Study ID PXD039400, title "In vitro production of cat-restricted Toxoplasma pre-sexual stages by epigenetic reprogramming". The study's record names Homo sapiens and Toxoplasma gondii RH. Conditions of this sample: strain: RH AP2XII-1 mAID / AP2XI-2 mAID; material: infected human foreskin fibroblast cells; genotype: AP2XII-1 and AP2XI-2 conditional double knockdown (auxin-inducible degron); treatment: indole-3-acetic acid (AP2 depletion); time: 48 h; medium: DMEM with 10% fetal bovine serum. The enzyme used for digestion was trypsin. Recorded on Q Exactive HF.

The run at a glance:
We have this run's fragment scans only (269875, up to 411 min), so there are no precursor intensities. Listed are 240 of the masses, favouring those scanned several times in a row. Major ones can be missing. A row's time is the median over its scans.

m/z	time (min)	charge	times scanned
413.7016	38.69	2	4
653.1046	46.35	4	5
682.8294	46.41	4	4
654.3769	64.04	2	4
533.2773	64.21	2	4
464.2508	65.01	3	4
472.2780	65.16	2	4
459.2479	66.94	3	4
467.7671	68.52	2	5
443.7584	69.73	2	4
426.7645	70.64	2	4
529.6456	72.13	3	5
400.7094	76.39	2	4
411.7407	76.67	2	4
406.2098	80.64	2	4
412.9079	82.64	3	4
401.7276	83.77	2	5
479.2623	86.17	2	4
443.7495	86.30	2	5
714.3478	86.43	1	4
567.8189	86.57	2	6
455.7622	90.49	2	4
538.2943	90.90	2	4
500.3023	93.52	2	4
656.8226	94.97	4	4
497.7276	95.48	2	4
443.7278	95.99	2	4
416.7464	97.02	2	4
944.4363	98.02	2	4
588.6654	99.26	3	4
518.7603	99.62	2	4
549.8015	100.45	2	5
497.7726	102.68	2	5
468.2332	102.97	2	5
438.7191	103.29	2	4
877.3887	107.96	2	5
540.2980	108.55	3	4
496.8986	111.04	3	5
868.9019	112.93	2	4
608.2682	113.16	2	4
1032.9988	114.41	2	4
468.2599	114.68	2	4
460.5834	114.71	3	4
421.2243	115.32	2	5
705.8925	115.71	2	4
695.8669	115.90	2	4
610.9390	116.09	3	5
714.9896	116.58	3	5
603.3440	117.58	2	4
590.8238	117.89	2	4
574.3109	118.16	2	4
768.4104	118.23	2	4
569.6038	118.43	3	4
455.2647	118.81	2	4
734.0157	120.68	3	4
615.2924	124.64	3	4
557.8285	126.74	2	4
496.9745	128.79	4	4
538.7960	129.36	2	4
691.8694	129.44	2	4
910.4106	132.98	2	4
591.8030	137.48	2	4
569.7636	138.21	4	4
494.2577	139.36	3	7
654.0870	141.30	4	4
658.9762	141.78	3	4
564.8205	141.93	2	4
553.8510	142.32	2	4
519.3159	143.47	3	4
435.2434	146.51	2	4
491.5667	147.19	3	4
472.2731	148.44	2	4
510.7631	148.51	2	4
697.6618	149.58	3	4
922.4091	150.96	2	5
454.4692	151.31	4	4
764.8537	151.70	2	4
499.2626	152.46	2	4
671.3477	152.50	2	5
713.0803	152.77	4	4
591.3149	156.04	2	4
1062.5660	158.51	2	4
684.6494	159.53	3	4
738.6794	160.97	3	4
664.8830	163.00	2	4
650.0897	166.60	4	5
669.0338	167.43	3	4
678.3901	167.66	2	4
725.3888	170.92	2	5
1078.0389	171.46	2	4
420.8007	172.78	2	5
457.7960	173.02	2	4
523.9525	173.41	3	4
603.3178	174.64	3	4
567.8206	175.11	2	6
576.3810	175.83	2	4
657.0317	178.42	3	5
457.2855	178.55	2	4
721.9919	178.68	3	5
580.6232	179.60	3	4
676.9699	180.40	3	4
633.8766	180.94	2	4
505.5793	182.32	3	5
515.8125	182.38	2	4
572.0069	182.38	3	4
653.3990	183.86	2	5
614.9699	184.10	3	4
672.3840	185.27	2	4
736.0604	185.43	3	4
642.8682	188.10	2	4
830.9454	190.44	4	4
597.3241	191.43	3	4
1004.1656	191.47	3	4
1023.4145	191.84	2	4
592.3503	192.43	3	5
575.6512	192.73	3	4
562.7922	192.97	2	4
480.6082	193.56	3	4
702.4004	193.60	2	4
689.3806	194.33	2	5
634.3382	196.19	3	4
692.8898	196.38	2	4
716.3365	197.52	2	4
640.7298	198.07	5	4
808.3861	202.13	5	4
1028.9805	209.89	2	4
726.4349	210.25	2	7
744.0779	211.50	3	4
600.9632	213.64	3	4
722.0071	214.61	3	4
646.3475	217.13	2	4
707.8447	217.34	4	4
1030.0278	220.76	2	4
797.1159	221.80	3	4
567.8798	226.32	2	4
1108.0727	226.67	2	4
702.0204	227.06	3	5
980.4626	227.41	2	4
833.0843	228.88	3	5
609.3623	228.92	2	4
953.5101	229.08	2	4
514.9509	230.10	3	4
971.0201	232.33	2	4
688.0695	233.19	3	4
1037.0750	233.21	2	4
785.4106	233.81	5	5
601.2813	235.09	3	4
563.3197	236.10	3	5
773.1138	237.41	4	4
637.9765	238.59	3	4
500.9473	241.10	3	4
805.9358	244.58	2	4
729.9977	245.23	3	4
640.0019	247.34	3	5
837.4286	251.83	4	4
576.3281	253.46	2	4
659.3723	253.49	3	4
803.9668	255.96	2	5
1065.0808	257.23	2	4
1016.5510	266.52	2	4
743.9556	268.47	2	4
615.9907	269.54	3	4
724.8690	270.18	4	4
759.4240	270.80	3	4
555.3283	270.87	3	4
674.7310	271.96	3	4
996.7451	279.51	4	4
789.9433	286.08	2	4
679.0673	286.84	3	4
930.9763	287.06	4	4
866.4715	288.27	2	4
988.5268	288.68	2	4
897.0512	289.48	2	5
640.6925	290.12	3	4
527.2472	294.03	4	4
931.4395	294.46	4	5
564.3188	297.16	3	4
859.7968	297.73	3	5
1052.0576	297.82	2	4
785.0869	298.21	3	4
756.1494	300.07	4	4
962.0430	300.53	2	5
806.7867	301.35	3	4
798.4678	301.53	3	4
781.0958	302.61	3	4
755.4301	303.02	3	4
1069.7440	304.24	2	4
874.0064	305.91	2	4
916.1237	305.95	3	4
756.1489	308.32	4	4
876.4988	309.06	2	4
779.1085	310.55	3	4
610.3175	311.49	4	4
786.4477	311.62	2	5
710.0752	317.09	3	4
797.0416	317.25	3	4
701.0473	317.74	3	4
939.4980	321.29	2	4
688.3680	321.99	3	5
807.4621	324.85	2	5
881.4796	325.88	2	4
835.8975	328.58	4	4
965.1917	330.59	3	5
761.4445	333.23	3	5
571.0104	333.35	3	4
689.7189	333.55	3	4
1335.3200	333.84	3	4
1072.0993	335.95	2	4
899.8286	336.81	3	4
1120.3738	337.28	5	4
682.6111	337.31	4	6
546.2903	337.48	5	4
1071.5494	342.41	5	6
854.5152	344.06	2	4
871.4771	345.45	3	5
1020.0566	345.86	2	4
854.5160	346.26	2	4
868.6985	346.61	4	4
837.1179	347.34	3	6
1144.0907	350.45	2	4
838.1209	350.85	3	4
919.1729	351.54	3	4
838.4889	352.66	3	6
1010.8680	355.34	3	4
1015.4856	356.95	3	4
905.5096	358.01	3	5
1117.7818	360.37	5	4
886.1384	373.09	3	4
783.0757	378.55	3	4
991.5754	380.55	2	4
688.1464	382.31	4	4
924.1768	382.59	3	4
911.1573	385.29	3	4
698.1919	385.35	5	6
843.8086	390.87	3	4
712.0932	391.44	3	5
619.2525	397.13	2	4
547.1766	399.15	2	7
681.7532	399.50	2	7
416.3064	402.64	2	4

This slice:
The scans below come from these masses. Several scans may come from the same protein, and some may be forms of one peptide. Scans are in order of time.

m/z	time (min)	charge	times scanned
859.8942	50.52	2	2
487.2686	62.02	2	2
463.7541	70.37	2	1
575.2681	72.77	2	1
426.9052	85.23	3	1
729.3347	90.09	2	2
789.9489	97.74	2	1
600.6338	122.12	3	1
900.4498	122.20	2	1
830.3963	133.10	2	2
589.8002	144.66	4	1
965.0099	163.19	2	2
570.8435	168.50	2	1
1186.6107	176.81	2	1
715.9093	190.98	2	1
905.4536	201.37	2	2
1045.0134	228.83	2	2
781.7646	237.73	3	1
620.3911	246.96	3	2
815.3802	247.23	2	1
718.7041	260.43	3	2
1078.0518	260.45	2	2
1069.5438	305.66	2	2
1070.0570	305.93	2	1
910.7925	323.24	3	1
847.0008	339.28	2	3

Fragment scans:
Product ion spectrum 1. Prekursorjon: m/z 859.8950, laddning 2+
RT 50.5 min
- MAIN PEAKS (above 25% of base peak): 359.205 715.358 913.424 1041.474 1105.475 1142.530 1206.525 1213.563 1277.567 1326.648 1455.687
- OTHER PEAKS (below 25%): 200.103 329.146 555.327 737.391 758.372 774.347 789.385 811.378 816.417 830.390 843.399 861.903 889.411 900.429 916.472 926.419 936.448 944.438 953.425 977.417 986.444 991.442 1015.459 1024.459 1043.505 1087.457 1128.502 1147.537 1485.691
ID: AQELATQM(ox)DC(cam)PVPSR, probability 0.99
From: Alveolin domain containing intermediate filament IMC7 (BN1205_052950, B9PYT6, Toxoplasma gondii)
Identified fragments: 359.21 [y(3)] | 555.33 [y(5)] | 715.36 [y(6)] | 830.39 [y(7)] | 977.42 [y(8)] | 1105.48 [y(9)] | 1206.53 [y(10)] | 1277.57 [y(11)] | 200.10 [b(2)] | 329.15 [b(3)] | 889.41 [b(8)] | 913.42 [y(8)-CH4SO] | 1041.47 [y(9)-CH4SO] | 1142.53 [y(10)-CH4SO] | 1213.56 [y(11)-CH4SO] | 1326.65 [y(12)-CH4SO] | 1455.69 [y(13)-CH4SO]

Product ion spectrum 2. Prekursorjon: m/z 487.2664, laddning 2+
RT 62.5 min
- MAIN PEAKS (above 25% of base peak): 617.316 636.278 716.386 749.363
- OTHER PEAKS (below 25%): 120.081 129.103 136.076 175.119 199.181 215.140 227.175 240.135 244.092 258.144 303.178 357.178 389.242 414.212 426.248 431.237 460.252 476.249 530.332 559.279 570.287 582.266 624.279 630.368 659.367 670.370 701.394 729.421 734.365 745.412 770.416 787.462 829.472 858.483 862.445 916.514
ID: GSLVWQGAR, probability 0.99
From: Actin like protein ALP1 (BN1205_070570, B6KS69, Toxoplasma gondii)
Identified fragments: 175.12 [y(1)] | 303.18 [y(3)] | 431.24 [y(4)] | 617.32 [y(5)] | 716.39 [y(6)] | 829.47 [y(7)] | 258.14 [b(3)] | 414.21 [y(4)-NH3] | 240.14 [b(3)-H2O]

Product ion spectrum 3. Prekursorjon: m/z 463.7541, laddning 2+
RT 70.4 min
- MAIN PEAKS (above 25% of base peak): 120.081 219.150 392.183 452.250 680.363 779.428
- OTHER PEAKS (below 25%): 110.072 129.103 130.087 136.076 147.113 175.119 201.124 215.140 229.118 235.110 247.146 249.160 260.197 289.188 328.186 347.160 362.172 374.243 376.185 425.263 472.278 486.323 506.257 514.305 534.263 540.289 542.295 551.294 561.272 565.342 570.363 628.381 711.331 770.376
ID: FVDLYAAK, probability 0.99
From: Actin like protein ALP1 (BN1205_070570, B6KS69, Toxoplasma gondii)
Identified fragments: 147.11 [y(1)] | 289.19 [y(3)] | 452.25 [y(4)] | 565.34 [y(5)] | 680.36 [y(6)] | 779.43 [y(7)] | 247.15 [b(2)] | 362.17 [b(3)] | 129.10 [y(1)-H2O] | 130.09 [y(1)-NH3] | 201.12 [y(2)-NH3] | 219.15 [a(2)] | 229.12 [internal DL] | 235.11 [internal YA] | 328.19 [internal VDL] | 392.18 [internal DLY] | 120.08 [immonium F] | 136.08 [immonium Y]

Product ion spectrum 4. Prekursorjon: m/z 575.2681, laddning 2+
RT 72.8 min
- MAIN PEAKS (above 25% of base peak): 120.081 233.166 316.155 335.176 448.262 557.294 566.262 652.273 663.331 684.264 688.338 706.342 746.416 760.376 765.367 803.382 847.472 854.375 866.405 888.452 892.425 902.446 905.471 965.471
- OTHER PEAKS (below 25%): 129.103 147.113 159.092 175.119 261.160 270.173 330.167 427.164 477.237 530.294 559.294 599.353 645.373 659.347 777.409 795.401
ID: QEWEEIGMK, probability 0.99
From: Actin like protein ALP1 (BN1205_070570, B6KS69, Toxoplasma gondii)
Identified fragments: 147.11 [y(1)] | 335.18 [y(3)] | 448.26 [y(4)] | 706.34 [y(6)] | 892.43 [y(7)] | 129.10 [y(1)-H2O] | 559.29 [y(5)-H2O] | 688.34 [y(6)-H2O] | 427.16 [b(3)-NH3] | 684.26 [b(5)-H2O] | 854.38 [b(7)-H2O] | 566.26 [parent-H2O(2+)] | 159.09 [immonium W]

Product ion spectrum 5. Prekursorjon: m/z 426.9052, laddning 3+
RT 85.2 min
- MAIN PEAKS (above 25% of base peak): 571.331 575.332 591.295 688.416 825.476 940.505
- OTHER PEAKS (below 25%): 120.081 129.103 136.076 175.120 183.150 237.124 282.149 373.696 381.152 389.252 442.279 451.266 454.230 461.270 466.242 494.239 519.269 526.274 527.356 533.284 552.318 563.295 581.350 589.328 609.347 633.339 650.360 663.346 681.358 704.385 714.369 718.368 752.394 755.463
ID: PLQDHIWITR, probability 0.99
From: Actin like protein ALP1 (BN1205_070570, B6KS69, Toxoplasma gondii)
Identified fragments: 175.12 [y(1)] | 389.25 [y(3)] | 575.33 [y(4)] | 688.42 [y(5)] | 825.48 [y(6)] | 940.51 [y(7)] | 454.23 [b(4)] | 591.30 [b(5)] | 526.27 [y(8)-NH3(2+)] | 183.15 [a(2)] | 563.30 [a(5)] | 381.15 [internal QDH] | 494.24 [internal LQDH]

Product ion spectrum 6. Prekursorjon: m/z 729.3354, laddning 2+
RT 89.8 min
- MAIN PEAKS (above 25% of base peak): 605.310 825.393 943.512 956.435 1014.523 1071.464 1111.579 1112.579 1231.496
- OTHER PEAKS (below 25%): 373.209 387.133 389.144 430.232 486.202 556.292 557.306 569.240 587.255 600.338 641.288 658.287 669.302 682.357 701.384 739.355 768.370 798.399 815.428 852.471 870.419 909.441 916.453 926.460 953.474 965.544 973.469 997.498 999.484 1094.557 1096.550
ID: ILC(cam)DMGYPMTTR, probability 0.99
From: Actin like protein ALP1 (BN1205_070570, B6KS69, Toxoplasma gondii)
Identified fragments: 605.31 [y(5)] | 768.37 [y(6)] | 825.39 [y(7)] | 956.44 [y(8)] | 1071.46 [y(9)] | 1231.50 [y(10)]

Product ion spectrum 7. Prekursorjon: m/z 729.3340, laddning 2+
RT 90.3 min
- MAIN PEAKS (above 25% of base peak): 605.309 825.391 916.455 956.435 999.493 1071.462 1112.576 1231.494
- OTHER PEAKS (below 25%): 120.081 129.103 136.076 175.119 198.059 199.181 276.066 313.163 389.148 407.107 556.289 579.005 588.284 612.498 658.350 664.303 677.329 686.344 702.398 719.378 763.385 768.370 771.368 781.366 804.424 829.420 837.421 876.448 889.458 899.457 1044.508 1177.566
The same precursor as scan 6. The peaks in common include that scan's y(5), y(6), y(7), y(8), y(9) and y(10).
ID: ILC(cam)DMGYPMTTR, probability 0.99
From: Actin like protein ALP1 (BN1205_070570, B6KS69, Toxoplasma gondii)
Identified fragments: 175.12 [y(1)] | 605.31 [y(5)] | 768.37 [y(6)] | 825.39 [y(7)] | 956.44 [y(8)] | 1071.46 [y(9)] | 1231.49 [y(10)] | 588.28 [y(5)-NH3] | 199.18 [a(2)] | 276.07 [internal C(cam)D] | 389.15 [internal LC(cam)D] | 407.11 [internal C(cam)DM] | 136.08 [immonium Y]

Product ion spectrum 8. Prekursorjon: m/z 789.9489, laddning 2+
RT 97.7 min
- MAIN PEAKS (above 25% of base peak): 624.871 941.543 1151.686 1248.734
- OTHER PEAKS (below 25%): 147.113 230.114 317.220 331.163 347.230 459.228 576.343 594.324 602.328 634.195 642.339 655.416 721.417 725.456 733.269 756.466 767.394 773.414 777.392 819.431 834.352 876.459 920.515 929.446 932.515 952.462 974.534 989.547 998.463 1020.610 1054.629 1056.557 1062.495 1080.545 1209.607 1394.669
ID: TQTPPLGQTPQLGLK, probability 0.99
From: Eukaryotic translation initiation factor 4 gamma 2 (EIF4G2, P78344, Homo sapiens)
Identified fragments: 147.11 [y(1)] | 317.22 [y(3)] | 655.42 [y(6)] | 756.47 [y(7)] | 941.54 [y(9)] | 1054.63 [y(10)] | 1151.69 [y(11)] | 576.34 [y(11)(2+)] | 1248.73 [y(12)] | 624.87 [y(12)(2+)] | 230.11 [b(2)] | 331.16 [b(3)] | 594.32 [internal PPLGQT]

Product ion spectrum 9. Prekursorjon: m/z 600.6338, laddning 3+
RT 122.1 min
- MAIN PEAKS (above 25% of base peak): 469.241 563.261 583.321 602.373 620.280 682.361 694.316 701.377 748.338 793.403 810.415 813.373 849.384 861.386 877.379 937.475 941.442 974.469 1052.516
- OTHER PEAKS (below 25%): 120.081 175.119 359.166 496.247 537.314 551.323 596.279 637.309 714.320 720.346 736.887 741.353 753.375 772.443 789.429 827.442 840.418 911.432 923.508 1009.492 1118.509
ID: RSDFGGQELQMYLQK, probability 0.99
From: Actin like protein ALP1 (BN1205_070570, B6KS69, Toxoplasma gondii)
Identified fragments: 551.32 [y(4)] | 682.36 [y(5)] | 810.42 [y(6)] | 923.51 [y(7)] | 359.17 [b(3)] | 563.26 [b(5)] | 620.28 [b(6)] | 748.34 [b(7)] | 877.38 [b(8)] | 1118.51 [b(10)] | 793.40 [y(6)-NH3] | 813.37 [y(14)-H2O(2+)] | 720.35 [a(7)] | 849.38 [a(8)] | 120.08 [immonium F]

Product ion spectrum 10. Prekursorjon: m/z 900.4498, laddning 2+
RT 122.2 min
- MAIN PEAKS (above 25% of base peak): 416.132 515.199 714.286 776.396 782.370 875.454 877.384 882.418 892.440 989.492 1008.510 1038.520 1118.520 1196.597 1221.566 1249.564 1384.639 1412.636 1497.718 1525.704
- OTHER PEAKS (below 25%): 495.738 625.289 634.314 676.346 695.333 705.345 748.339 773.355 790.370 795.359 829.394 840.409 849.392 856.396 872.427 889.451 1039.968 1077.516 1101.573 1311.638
The same neutral mass as scan 9, at another charge and at about the same time. Shared peaks include scan 9's b(7), b(8) and b(10).
ID: RSDFGGQELQMYLQK, probability 0.90
From: Actin like protein ALP1 (BN1205_070570, B6KS69, Toxoplasma gondii)
Identified fragments: 748.34 [b(7)] | 877.38 [b(8)] | 495.74 [b(9)(2+)] | 1118.52 [b(10)] | 1249.56 [b(11)] | 625.29 [b(11)(2+)] | 1412.64 [b(12)] | 1525.70 [b(13)] | 849.39 [a(8)] | 1221.57 [a(11)] | 1384.64 [a(12)] | 1497.72 [a(13)]

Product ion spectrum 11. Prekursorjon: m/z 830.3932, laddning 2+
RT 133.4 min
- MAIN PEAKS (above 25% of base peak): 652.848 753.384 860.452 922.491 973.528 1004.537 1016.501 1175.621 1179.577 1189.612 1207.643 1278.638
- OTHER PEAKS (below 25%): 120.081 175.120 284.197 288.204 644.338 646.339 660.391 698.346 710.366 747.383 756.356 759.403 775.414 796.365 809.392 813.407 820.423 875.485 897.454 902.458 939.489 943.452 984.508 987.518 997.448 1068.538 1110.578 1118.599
ID: SDFGGQELQM(ox)YLQK, probability 0.60; alternatively something unlisted, probability 0.40
From: Actin like protein ALP1 (BN1205_070570, B6KS69, Toxoplasma gondii), if the peptide is right
Identified fragments: 698.35 [y(5)] | 939.49 [y(7)] | 1068.54 [y(8)] | 809.39 [y(6)-NH3] | 1004.54 [y(8)-CH4SO] | 1179.58 [y(9)-NH3] | 120.08 [immonium F]

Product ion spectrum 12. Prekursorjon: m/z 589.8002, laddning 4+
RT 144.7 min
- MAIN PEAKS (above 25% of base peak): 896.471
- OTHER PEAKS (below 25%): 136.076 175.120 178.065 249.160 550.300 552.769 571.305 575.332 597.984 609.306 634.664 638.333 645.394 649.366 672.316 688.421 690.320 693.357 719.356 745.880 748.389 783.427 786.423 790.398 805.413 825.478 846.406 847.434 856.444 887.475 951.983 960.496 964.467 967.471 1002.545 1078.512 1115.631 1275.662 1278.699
Against scan 5, the neutral mass is about 1077.48 Da heavier. Recurring here: scan 5's y(1), y(4), y(5) and y(6).
ID: LYC(cam)QPEMRPLQDHIWITR, probability 0.90
From: Actin like protein ALP1 (BN1205_070570, B6KS69, Toxoplasma gondii)
Identified fragments: 175.12 [y(1)] | 575.33 [y(4)] | 688.42 [y(5)] | 825.48 [y(6)] | 1278.70 [y(10)] | 783.43 [y(12)(2+)] | 896.47 [y(14)(2+)] | 597.98 [y(14)(3+)] | 960.50 [y(15)(2+)] | 887.48 [y(14)-H2O(2+)] | 951.98 [y(15)-NH3(2+)] | 249.16 [a(2)] | 136.08 [immonium Y]
Likely also present: YISQC(cam)IDEIKQELK/3 at m/z 589.64, with 645.39 [y(5)] | 1002.55 [y(8)] | 1115.63 [y(9)] | 1275.66 [y(10)]

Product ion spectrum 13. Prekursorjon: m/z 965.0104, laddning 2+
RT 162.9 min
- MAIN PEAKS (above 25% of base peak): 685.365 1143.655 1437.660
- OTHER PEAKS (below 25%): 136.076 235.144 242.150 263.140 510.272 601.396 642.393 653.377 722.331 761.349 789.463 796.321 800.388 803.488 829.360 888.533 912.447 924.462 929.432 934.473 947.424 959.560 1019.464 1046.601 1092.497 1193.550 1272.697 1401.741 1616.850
ID: AGLASQEEPSAVFPTIVGR, probability 0.99
From: Actin like protein ALP1 (BN1205_070570, B6KS69, Toxoplasma gondii)
Identified fragments: 642.39 [y(6)] | 789.46 [y(7)] | 888.53 [y(8)] | 959.56 [y(9)] | 1046.60 [y(10)] | 1143.66 [y(11)] | 1272.70 [y(12)] | 1401.74 [y(13)] | 242.15 [b(3)] | 510.27 [b(6)-H2O]

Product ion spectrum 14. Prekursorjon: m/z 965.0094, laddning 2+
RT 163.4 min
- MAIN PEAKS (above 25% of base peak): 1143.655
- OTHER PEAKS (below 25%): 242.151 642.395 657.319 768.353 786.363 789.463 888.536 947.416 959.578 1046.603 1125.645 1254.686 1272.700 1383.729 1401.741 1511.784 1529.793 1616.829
The same precursor as scan 13. The peaks in common include that scan's y(6), y(7), y(8), y(9), y(10), y(11), y(12) and y(13).
ID: AGLASQEEPSAVFPTIVGR, probability 0.99
From: Actin like protein ALP1 (BN1205_070570, B6KS69, Toxoplasma gondii)
Identified fragments: 642.40 [y(6)] | 789.46 [y(7)] | 888.54 [y(8)] | 959.58 [y(9)] | 1046.60 [y(10)] | 1143.66 [y(11)] | 1272.70 [y(12)] | 1401.74 [y(13)] | 1529.79 [y(14)] | 1616.83 [y(15)] | 242.15 [b(3)] | 657.32 [b(7)] | 786.36 [b(8)] | 1125.65 [y(11)-H2O] | 1254.69 [y(12)-H2O] | 1383.73 [y(13)-H2O] | 1511.78 [y(14)-H2O] | 768.35 [b(8)-H2O]

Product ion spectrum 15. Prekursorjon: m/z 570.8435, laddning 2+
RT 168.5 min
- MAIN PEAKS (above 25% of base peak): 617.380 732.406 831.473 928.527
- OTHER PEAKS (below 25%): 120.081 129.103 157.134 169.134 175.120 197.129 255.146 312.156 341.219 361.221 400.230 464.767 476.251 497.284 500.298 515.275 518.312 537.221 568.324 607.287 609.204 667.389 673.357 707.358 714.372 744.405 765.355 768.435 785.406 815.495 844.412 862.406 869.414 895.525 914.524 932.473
ID: LVPVDVFVPR, probability 0.99
From: Alveolin domain containing intermediate filament IMC7 (BN1205_052950, B9PYT6, Toxoplasma gondii)
Identified fragments: 175.12 [y(1)] | 518.31 [y(4)] | 617.38 [y(5)] | 732.41 [y(6)] | 831.47 [y(7)] | 928.53 [y(8)] | 464.77 [y(8)(2+)] | 255.15 [y(2)-NH3] | 500.30 [y(4)-H2O] | 169.13 [internal VP-CO] | 197.13 [internal VP] | 312.16 [internal PVD] | 120.08 [immonium F]

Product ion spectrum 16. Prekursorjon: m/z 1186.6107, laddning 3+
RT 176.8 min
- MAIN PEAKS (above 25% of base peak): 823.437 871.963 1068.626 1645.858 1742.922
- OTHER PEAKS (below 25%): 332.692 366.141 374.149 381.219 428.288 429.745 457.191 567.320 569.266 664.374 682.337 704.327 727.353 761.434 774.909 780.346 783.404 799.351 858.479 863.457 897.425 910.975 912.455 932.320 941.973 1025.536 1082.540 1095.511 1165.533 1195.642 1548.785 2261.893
ID: LQGASGPAGATASGATTAETLPPPQQVALETLQHER with an M+2 precursor, probability 0.60; alternatively something unlisted, probability 0.40
From: Nucleoporin NSP1-like C-terminal domain-containing protein (BN1205_021190, A0A0F7UYL5, Toxoplasma gondii), if the peptide is right
Identified fragments: 783.40 [y(6)] | 912.46 [y(7)] | 1025.54 [y(8)] | 1195.64 [y(10)] | 774.91 [y(13)(2+)] | 1645.86 [y(14)] | 823.44 [y(14)(2+)] | 1742.92 [y(15)] | 871.96 [y(15)(2+)] | 863.46 [y(15)-NH3(2+)]

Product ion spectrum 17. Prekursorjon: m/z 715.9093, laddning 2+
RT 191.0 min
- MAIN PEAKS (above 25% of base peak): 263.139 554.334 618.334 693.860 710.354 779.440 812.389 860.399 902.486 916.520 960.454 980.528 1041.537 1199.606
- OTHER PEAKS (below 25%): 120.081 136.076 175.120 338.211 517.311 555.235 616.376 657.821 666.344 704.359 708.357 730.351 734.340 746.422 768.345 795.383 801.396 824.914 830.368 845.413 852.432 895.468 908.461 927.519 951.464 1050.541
ID: (pyro)-QLLLSFKPVM(ox)QK, probability 0.40; alternatively something unlisted, probability 0.60
From: Eukaryotic translation initiation factor 4 gamma 2 (EIF4G2, P78344, Homo sapiens), if the peptide is right
Identified fragments: 618.33 [y(5)] | 746.42 [y(6)] | 980.53 [y(8)] | 338.21 [b(3)] | 916.52 [y(8)-CH4SO] | 120.08 [immonium F]

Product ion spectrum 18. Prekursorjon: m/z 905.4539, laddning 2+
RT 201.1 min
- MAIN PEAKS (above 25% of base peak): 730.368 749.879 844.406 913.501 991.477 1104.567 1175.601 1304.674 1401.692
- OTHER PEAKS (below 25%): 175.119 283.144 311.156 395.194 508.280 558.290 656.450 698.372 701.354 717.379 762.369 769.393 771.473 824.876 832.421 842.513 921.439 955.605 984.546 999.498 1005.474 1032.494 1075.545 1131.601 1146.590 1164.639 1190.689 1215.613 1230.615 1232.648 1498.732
ID: FYPPEALFNPQLC(cam)GR with an M+1 precursor, probability 0.90
From: Actin like protein ALP1 (BN1205_070570, B6KS69, Toxoplasma gondii)
Identified fragments: 175.12 [y(1)] | 730.37 [y(6)] | 844.41 [y(7)] | 991.48 [y(8)] | 1104.57 [y(9)] | 1175.60 [y(10)] | 1401.69 [y(12)] | 701.35 [y(12)(2+)] | 1498.73 [y(13)] | 749.88 [y(13)(2+)] | 283.14 [a(2)] | 395.19 [internal PPEA] | 508.28 [internal PPEAL] | 558.29 [internal PEALF]

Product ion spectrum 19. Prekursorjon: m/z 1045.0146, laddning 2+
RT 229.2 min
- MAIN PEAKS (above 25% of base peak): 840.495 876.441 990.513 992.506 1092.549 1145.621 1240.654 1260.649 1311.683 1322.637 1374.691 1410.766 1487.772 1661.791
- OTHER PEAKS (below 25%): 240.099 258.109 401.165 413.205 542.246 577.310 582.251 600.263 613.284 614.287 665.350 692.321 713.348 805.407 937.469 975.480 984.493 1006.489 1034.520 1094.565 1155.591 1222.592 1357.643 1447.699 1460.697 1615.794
ID: NIDEQLNDVGLALSEATER with an M+2 precursor, probability 0.90
From: Nucleoporin NSP1-like C-terminal domain-containing protein (BN1205_021190, A0A0F7UYL5, Toxoplasma gondii)
Identified fragments: 692.32 [y(6)] | 805.41 [y(7)] | 876.44 [y(8)] | 1145.62 [y(11)] | 1260.65 [y(12)] | 1374.69 [y(13)] | 1487.77 [y(14)] | 600.26 [b(5)] | 713.35 [b(6)] | 582.25 [b(5)-H2O]

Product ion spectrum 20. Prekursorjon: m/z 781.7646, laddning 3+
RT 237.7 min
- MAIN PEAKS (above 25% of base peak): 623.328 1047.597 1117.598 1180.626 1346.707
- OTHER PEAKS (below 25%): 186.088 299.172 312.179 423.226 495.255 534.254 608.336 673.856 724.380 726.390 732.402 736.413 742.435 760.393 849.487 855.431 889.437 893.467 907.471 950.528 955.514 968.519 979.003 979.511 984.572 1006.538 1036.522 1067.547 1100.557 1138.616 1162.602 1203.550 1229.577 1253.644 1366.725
ID: ANIVNILTGTPSDPTLLPVDHR, probability 0.99
From: Zinc finger (C3HC4 RING finger) protein,putative (BN1205_088520, A0A0F7UZK3, Toxoplasma gondii)
Identified fragments: 312.18 [y(2)] | 623.33 [y(5)] | 736.41 [y(6)] | 849.49 [y(7)] | 1047.60 [y(9)] | 1346.71 [y(12)] | 673.86 [y(12)(2+)] | 724.38 [y(13)(2+)] | 186.09 [b(2)] | 299.17 [b(3)] | 495.26 [b(5)-NH3] | 608.34 [b(6)-NH3]

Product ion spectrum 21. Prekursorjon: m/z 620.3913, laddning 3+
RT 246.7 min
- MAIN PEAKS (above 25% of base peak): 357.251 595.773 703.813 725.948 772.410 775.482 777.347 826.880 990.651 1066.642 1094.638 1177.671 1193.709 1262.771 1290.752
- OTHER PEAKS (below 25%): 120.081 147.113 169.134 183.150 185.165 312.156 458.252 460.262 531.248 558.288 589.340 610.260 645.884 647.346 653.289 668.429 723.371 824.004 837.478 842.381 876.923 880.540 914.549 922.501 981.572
ID: LVPVDVFVPRPVAIPIK, probability 0.90
From: Alveolin domain containing intermediate filament IMC7 (BN1205_052950, B9PYT6, Toxoplasma gondii)
Identified fragments: 147.11 [y(1)] | 357.25 [y(3)] | 990.65 [y(9)] | 668.43 [y(12)(2+)] | 725.95 [y(13)(2+)] | 775.48 [y(14)(2+)] | 824.00 [y(15)(2+)] | 185.17 [a(2)] | 312.16 [internal PVD] | 120.08 [immonium F]

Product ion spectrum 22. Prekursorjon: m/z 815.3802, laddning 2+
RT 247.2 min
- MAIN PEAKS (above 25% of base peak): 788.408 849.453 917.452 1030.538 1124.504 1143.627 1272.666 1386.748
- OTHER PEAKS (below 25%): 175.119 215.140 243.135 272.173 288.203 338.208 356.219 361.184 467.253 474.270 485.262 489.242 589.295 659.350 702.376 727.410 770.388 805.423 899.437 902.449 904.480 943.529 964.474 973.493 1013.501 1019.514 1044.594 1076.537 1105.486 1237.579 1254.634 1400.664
ID: QTYIC(cam)DFIDGLER, probability 0.90
From: Nucleoporin NSP1-like C-terminal domain-containing protein (BN1205_021190, A0A0F7UYL5, Toxoplasma gondii)
Identified fragments: 175.12 [y(1)] | 474.27 [y(4)] | 589.30 [y(5)] | 702.38 [y(6)] | 849.45 [y(7)] | 964.47 [y(8)] | 1124.50 [y(9)] | 1237.58 [y(10)] | 1400.66 [y(11)] | 489.24 [b(4)-NH3]
Likely also present: ELIELLEQGLQGER/2 at m/z 813.94, with 243.14 [b(2)] | 356.22 [b(3)] | 361.18 [y(3)] | 485.26 [b(4)] | 659.35 [y(6)]

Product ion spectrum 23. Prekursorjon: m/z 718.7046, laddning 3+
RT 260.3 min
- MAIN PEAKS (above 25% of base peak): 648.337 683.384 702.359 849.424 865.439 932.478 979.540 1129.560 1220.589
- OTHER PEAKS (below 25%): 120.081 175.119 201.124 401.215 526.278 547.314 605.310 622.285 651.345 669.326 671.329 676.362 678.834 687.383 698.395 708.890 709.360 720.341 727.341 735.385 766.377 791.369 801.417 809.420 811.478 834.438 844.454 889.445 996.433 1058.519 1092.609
ID: SLIGSIVLSGGSSM(ox)FPGFPER, probability 0.90
From: Actin like protein ALP1 (BN1205_070570, B6KS69, Toxoplasma gondii)
Identified fragments: 175.12 [y(1)] | 401.22 [y(3)] | 605.31 [y(5)] | 702.36 [y(6)] | 849.42 [y(7)] | 201.12 [b(2)] | 120.08 [immonium F]

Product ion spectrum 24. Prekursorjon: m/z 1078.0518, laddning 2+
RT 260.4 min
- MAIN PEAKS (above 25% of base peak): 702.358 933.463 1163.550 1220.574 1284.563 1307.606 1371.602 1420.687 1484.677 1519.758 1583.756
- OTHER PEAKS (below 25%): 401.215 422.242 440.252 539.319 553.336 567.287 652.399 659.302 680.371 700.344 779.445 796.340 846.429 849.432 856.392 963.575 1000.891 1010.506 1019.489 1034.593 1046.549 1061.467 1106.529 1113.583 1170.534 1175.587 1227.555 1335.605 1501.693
ID: SLIGSIVLSGGSSM(ox)FPGFPER with an M+1 precursor, probability 0.90
From: Actin like protein ALP1 (BN1205_070570, B6KS69, Toxoplasma gondii)
Identified fragments: 401.22 [y(3)] | 702.36 [y(6)] | 849.43 [y(7)] | 1170.53 [y(10)] | 1227.56 [y(11)] | 1284.56 [y(12)] | 1371.60 [y(13)] | 1484.68 [y(14)] | 1583.76 [y(15)] | 1019.49 [y(9)-CH4SO] | 1106.53 [y(10)-CH4SO] | 1163.55 [y(11)-CH4SO] | 1220.57 [y(12)-CH4SO] | 1307.61 [y(13)-CH4SO] | 1420.69 [y(14)-CH4SO] | 1519.76 [y(15)-CH4SO] | 440.25 [b(5)-H2O] | 553.34 [b(6)-H2O] | 652.40 [b(7)-H2O]

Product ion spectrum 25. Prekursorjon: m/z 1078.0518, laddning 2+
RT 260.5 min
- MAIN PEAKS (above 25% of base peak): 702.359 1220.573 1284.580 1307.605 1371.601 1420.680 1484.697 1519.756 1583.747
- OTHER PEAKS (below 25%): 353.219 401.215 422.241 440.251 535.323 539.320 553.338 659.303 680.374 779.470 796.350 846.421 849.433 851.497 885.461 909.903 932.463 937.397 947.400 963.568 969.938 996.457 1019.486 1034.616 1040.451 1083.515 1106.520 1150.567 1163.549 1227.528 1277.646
ID: SLIGSIVLSGGSSM(ox)FPGFPER with an M+1 precursor, probability 0.90
From: Actin like protein ALP1 (BN1205_070570, B6KS69, Toxoplasma gondii)
Identified fragments: 401.22 [y(3)] | 702.36 [y(6)] | 849.43 [y(7)] | 996.46 [y(8)] | 1227.53 [y(11)] | 1284.58 [y(12)] | 1371.60 [y(13)] | 1484.70 [y(14)] | 1583.75 [y(15)] | 932.46 [y(8)-CH4SO] | 1106.52 [y(10)-CH4SO] | 1163.55 [y(11)-CH4SO] | 1220.57 [y(12)-CH4SO] | 1307.61 [y(13)-CH4SO] | 1420.68 [y(14)-CH4SO] | 1519.76 [y(15)-CH4SO] | 353.22 [b(4)-H2O] | 440.25 [b(5)-H2O] | 553.34 [b(6)-H2O]

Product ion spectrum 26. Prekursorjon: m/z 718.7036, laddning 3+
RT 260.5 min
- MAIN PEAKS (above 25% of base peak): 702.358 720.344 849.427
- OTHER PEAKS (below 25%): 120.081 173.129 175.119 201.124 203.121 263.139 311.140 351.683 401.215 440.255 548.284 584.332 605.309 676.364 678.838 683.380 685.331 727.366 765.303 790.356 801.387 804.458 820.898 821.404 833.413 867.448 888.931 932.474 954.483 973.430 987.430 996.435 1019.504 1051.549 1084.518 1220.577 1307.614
Same precursor as scan 23 and at about the same time. Shared peaks include that scan's b(2), y(1), y(3), y(5), y(6) and y(7).
ID: SLIGSIVLSGGSSM(ox)FPGFPER, probability 0.90
From: Actin like protein ALP1 (BN1205_070570, B6KS69, Toxoplasma gondii)
Identified fragments: 175.12 [y(1)] | 401.22 [y(3)] | 548.28 [y(4)] | 605.31 [y(5)] | 702.36 [y(6)] | 351.68 [y(6)(2+)] | 849.43 [y(7)] | 201.12 [b(2)] | 685.33 [y(6)-NH3] | 1220.58 [y(12)-CH4SO] | 440.26 [b(5)-H2O] | 173.13 [a(2)] | 120.08 [immonium F]

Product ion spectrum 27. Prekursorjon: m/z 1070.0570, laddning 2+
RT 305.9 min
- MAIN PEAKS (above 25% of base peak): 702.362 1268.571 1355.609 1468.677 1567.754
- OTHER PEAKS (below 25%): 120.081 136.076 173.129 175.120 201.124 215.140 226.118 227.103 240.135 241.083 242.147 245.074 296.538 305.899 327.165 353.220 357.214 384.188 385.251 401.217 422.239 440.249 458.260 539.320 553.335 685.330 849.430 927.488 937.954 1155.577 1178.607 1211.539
ID: SLIGSIVLSGGSSMFPGFPER with an M+1 precursor, probability 0.99
From: Actin like protein ALP1 (BN1205_070570, B6KS69, Toxoplasma gondii)
Identified fragments: 175.12 [y(1)] | 401.22 [y(3)] | 702.36 [y(6)] | 849.43 [y(7)] | 1211.54 [y(11)] | 1268.57 [y(12)] | 1355.61 [y(13)] | 1468.68 [y(14)] | 1567.75 [y(15)] | 201.12 [b(2)] | 458.26 [b(5)] | 384.19 [y(3)-NH3] | 685.33 [y(6)-NH3] | 353.22 [b(4)-H2O] | 440.25 [b(5)-H2O] | 553.34 [b(6)-H2O] | 173.13 [a(2)] | 227.10 [internal PE] | 357.21 [internal GSIV] | 120.08 [immonium F]

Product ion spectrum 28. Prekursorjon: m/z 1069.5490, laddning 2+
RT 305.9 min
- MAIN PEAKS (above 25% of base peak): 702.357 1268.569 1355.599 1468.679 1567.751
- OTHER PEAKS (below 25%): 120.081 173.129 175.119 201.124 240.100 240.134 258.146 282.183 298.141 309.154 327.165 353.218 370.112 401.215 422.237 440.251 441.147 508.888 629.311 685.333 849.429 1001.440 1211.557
Against scan 26, this peptide measures about 16.01 Da lighter. Recurring here: that scan's b(2), y(1), y(3), y(6) and y(7).
ID: SLIGSIVLSGGSSMFPGFPER, probability 0.90
From: Actin like protein ALP1 (BN1205_070570, B6KS69, Toxoplasma gondii)
Identified fragments: 175.12 [y(1)] | 401.22 [y(3)] | 702.36 [y(6)] | 849.43 [y(7)] | 1211.56 [y(11)] | 1268.57 [y(12)] | 1355.60 [y(13)] | 1468.68 [y(14)] | 1567.75 [y(15)] | 201.12 [b(2)] | 685.33 [y(6)-NH3] | 353.22 [b(4)-H2O] | 440.25 [b(5)-H2O] | 173.13 [a(2)] | 240.13 [internal IGS-H2O] | 258.15 [internal IGS] | 120.08 [immonium F]

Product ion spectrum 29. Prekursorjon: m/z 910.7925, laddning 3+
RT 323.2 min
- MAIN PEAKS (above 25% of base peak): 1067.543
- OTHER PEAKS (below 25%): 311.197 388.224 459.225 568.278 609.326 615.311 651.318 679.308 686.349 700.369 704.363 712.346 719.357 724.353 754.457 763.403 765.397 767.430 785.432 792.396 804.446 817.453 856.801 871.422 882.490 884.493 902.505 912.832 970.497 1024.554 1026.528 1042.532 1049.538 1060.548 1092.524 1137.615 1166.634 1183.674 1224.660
ID: ATGFVLDIGEGITQC(cam)VPVFDGYLEK with an M+2 precursor, probability 0.85; alternatively something unlisted, probability 0.15
From: Actin like protein ALP1 (BN1205_070570, B6KS69, Toxoplasma gondii)
Identified fragments: 609.33 [y(5)] | 724.35 [y(6)] | 871.42 [y(7)] | 970.50 [y(8)] | 1067.54 [y(9)] | 704.36 [b(7)] | 817.45 [b(8)] | 1049.54 [y(9)-H2O] | 686.35 [b(7)-H2O] | 1042.53 [b(11)-H2O] | 459.23 [internal PVFD] | 679.31 [internal PVFDGY]

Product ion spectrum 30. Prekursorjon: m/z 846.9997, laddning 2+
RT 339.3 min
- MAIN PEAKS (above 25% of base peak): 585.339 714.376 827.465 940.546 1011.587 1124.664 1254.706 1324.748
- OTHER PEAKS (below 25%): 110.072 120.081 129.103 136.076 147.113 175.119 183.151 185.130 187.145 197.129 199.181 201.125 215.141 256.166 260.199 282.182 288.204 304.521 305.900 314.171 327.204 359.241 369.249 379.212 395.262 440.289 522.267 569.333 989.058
ID: AALLAELALLEPEALR, probability 0.99
From: UDP-N-acetylhexosamine pyrophosphorylase-like protein 1 (UAP1L1, Q3KQV9, Homo sapiens)
Identified fragments: 175.12 [y(1)] | 288.20 [y(2)] | 359.24 [y(3)] | 585.34 [y(5)] | 714.38 [y(6)] | 827.47 [y(7)] | 940.55 [y(8)] | 1011.59 [y(9)] | 1124.66 [y(10)] | 1324.75 [y(12)] | 256.17 [b(3)] | 369.25 [b(4)] | 440.29 [b(5)] | 569.33 [b(6)] | 185.13 [internal AL] | 314.17 [internal LAE]

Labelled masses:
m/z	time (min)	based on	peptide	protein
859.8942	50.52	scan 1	AQELATQM(ox)DC(cam)PVPSR	Alveolin domain containing intermediate filament IMC7 (B9PYT6)
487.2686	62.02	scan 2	GSLVWQGAR	Actin like protein ALP1 (B6KS69)
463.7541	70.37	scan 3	FVDLYAAK	Actin like protein ALP1 (B6KS69)
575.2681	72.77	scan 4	QEWEEIGMK	Actin like protein ALP1 (B6KS69)
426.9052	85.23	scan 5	PLQDHIWITR	Actin like protein ALP1 (B6KS69)
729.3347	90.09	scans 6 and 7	ILC(cam)DMGYPMTTR	Actin like protein ALP1 (B6KS69)
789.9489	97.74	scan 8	TQTPPLGQTPQLGLK	EIF4G2
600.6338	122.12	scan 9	RSDFGGQELQMYLQK	Actin like protein ALP1 (B6KS69)
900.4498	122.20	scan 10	RSDFGGQELQMYLQK	Actin like protein ALP1 (B6KS69)
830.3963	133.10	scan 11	SDFGGQELQM(ox)YLQK (uncertain)	Actin like protein ALP1 (B6KS69), if the peptide is right
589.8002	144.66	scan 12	LYC(cam)QPEMRPLQDHIWITR	Actin like protein ALP1 (B6KS69)
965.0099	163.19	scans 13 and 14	AGLASQEEPSAVFPTIVGR	Actin like protein ALP1 (B6KS69)
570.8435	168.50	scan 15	LVPVDVFVPR	Alveolin domain containing intermediate filament IMC7 (B9PYT6)
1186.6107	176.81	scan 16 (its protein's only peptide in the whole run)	LQGASGPAGATASGATTAETLPPPQQVALETLQHER with an M+2 precursor (uncertain)	Nucleoporin NSP1-like C-terminal domain-containing protein (A0A0F7UYL5), if the peptide is right (rests on one peptide)
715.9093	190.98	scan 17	(pyro)-QLLLSFKPVM(ox)QK (only a guess)	EIF4G2, if the peptide is right
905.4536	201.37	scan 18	FYPPEALFNPQLC(cam)GR with an M+1 precursor	Actin like protein ALP1 (B6KS69)
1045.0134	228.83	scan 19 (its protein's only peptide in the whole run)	NIDEQLNDVGLALSEATER with an M+2 precursor	Nucleoporin NSP1-like C-terminal domain-containing protein (A0A0F7UYL5) (rests on one peptide)
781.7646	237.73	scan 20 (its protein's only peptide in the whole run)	ANIVNILTGTPSDPTLLPVDHR	Zinc finger (C3HC4 RING finger) protein,putative (A0A0F7UZK3) (rests on one peptide)
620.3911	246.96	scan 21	LVPVDVFVPRPVAIPIK	Alveolin domain containing intermediate filament IMC7 (B9PYT6)
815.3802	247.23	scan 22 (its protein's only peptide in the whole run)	QTYIC(cam)DFIDGLER	Nucleoporin NSP1-like C-terminal domain-containing protein (A0A0F7UYL5) (rests on one peptide)
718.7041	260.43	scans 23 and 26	SLIGSIVLSGGSSM(ox)FPGFPER	Actin like protein ALP1 (B6KS69)
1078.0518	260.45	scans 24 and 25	SLIGSIVLSGGSSM(ox)FPGFPER with an M+1 precursor	Actin like protein ALP1 (B6KS69)
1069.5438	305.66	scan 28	SLIGSIVLSGGSSMFPGFPER	Actin like protein ALP1 (B6KS69)
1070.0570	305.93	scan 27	SLIGSIVLSGGSSMFPGFPER with an M+1 precursor	Actin like protein ALP1 (B6KS69)
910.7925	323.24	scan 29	ATGFVLDIGEGITQC(cam)VPVFDGYLEK with an M+2 precursor	Actin like protein ALP1 (B6KS69)
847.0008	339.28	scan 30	AALLAELALLEPEALR	UAP1L1

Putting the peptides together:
- Scans 1, 15 and 21: 3 peptides of Alveolin domain containing intermediate filament IMC7 (BN1205_052950, B9PYT6, Toxoplasma gondii). These scans cover residues 195-211 and 261-275 of its 429 residues.
- Scans 2, 3, 4, 5, 6, 7, 9, 10, 12, 13, 14, 18, 23, 24, 25, 26, 27, 28 and 29: 11 peptides of Actin like protein ALP1 (BN1205_070570, B6KS69, Toxoplasma gondii). These scans cover residues 39-57, 62-69, 173-197, 202-228, 284-298, 321-341 and 367-402 of its 414 residues. Scan 11 may belong here too.
- Scans 19 and 22: 2 peptides of Nucleoporin NSP1-like C-terminal domain-containing protein (BN1205_021190, A0A0F7UYL5, Toxoplasma gondii). These scans cover residues 597-609 and 674-692 of its 740 residues. Scan 16 may belong here too.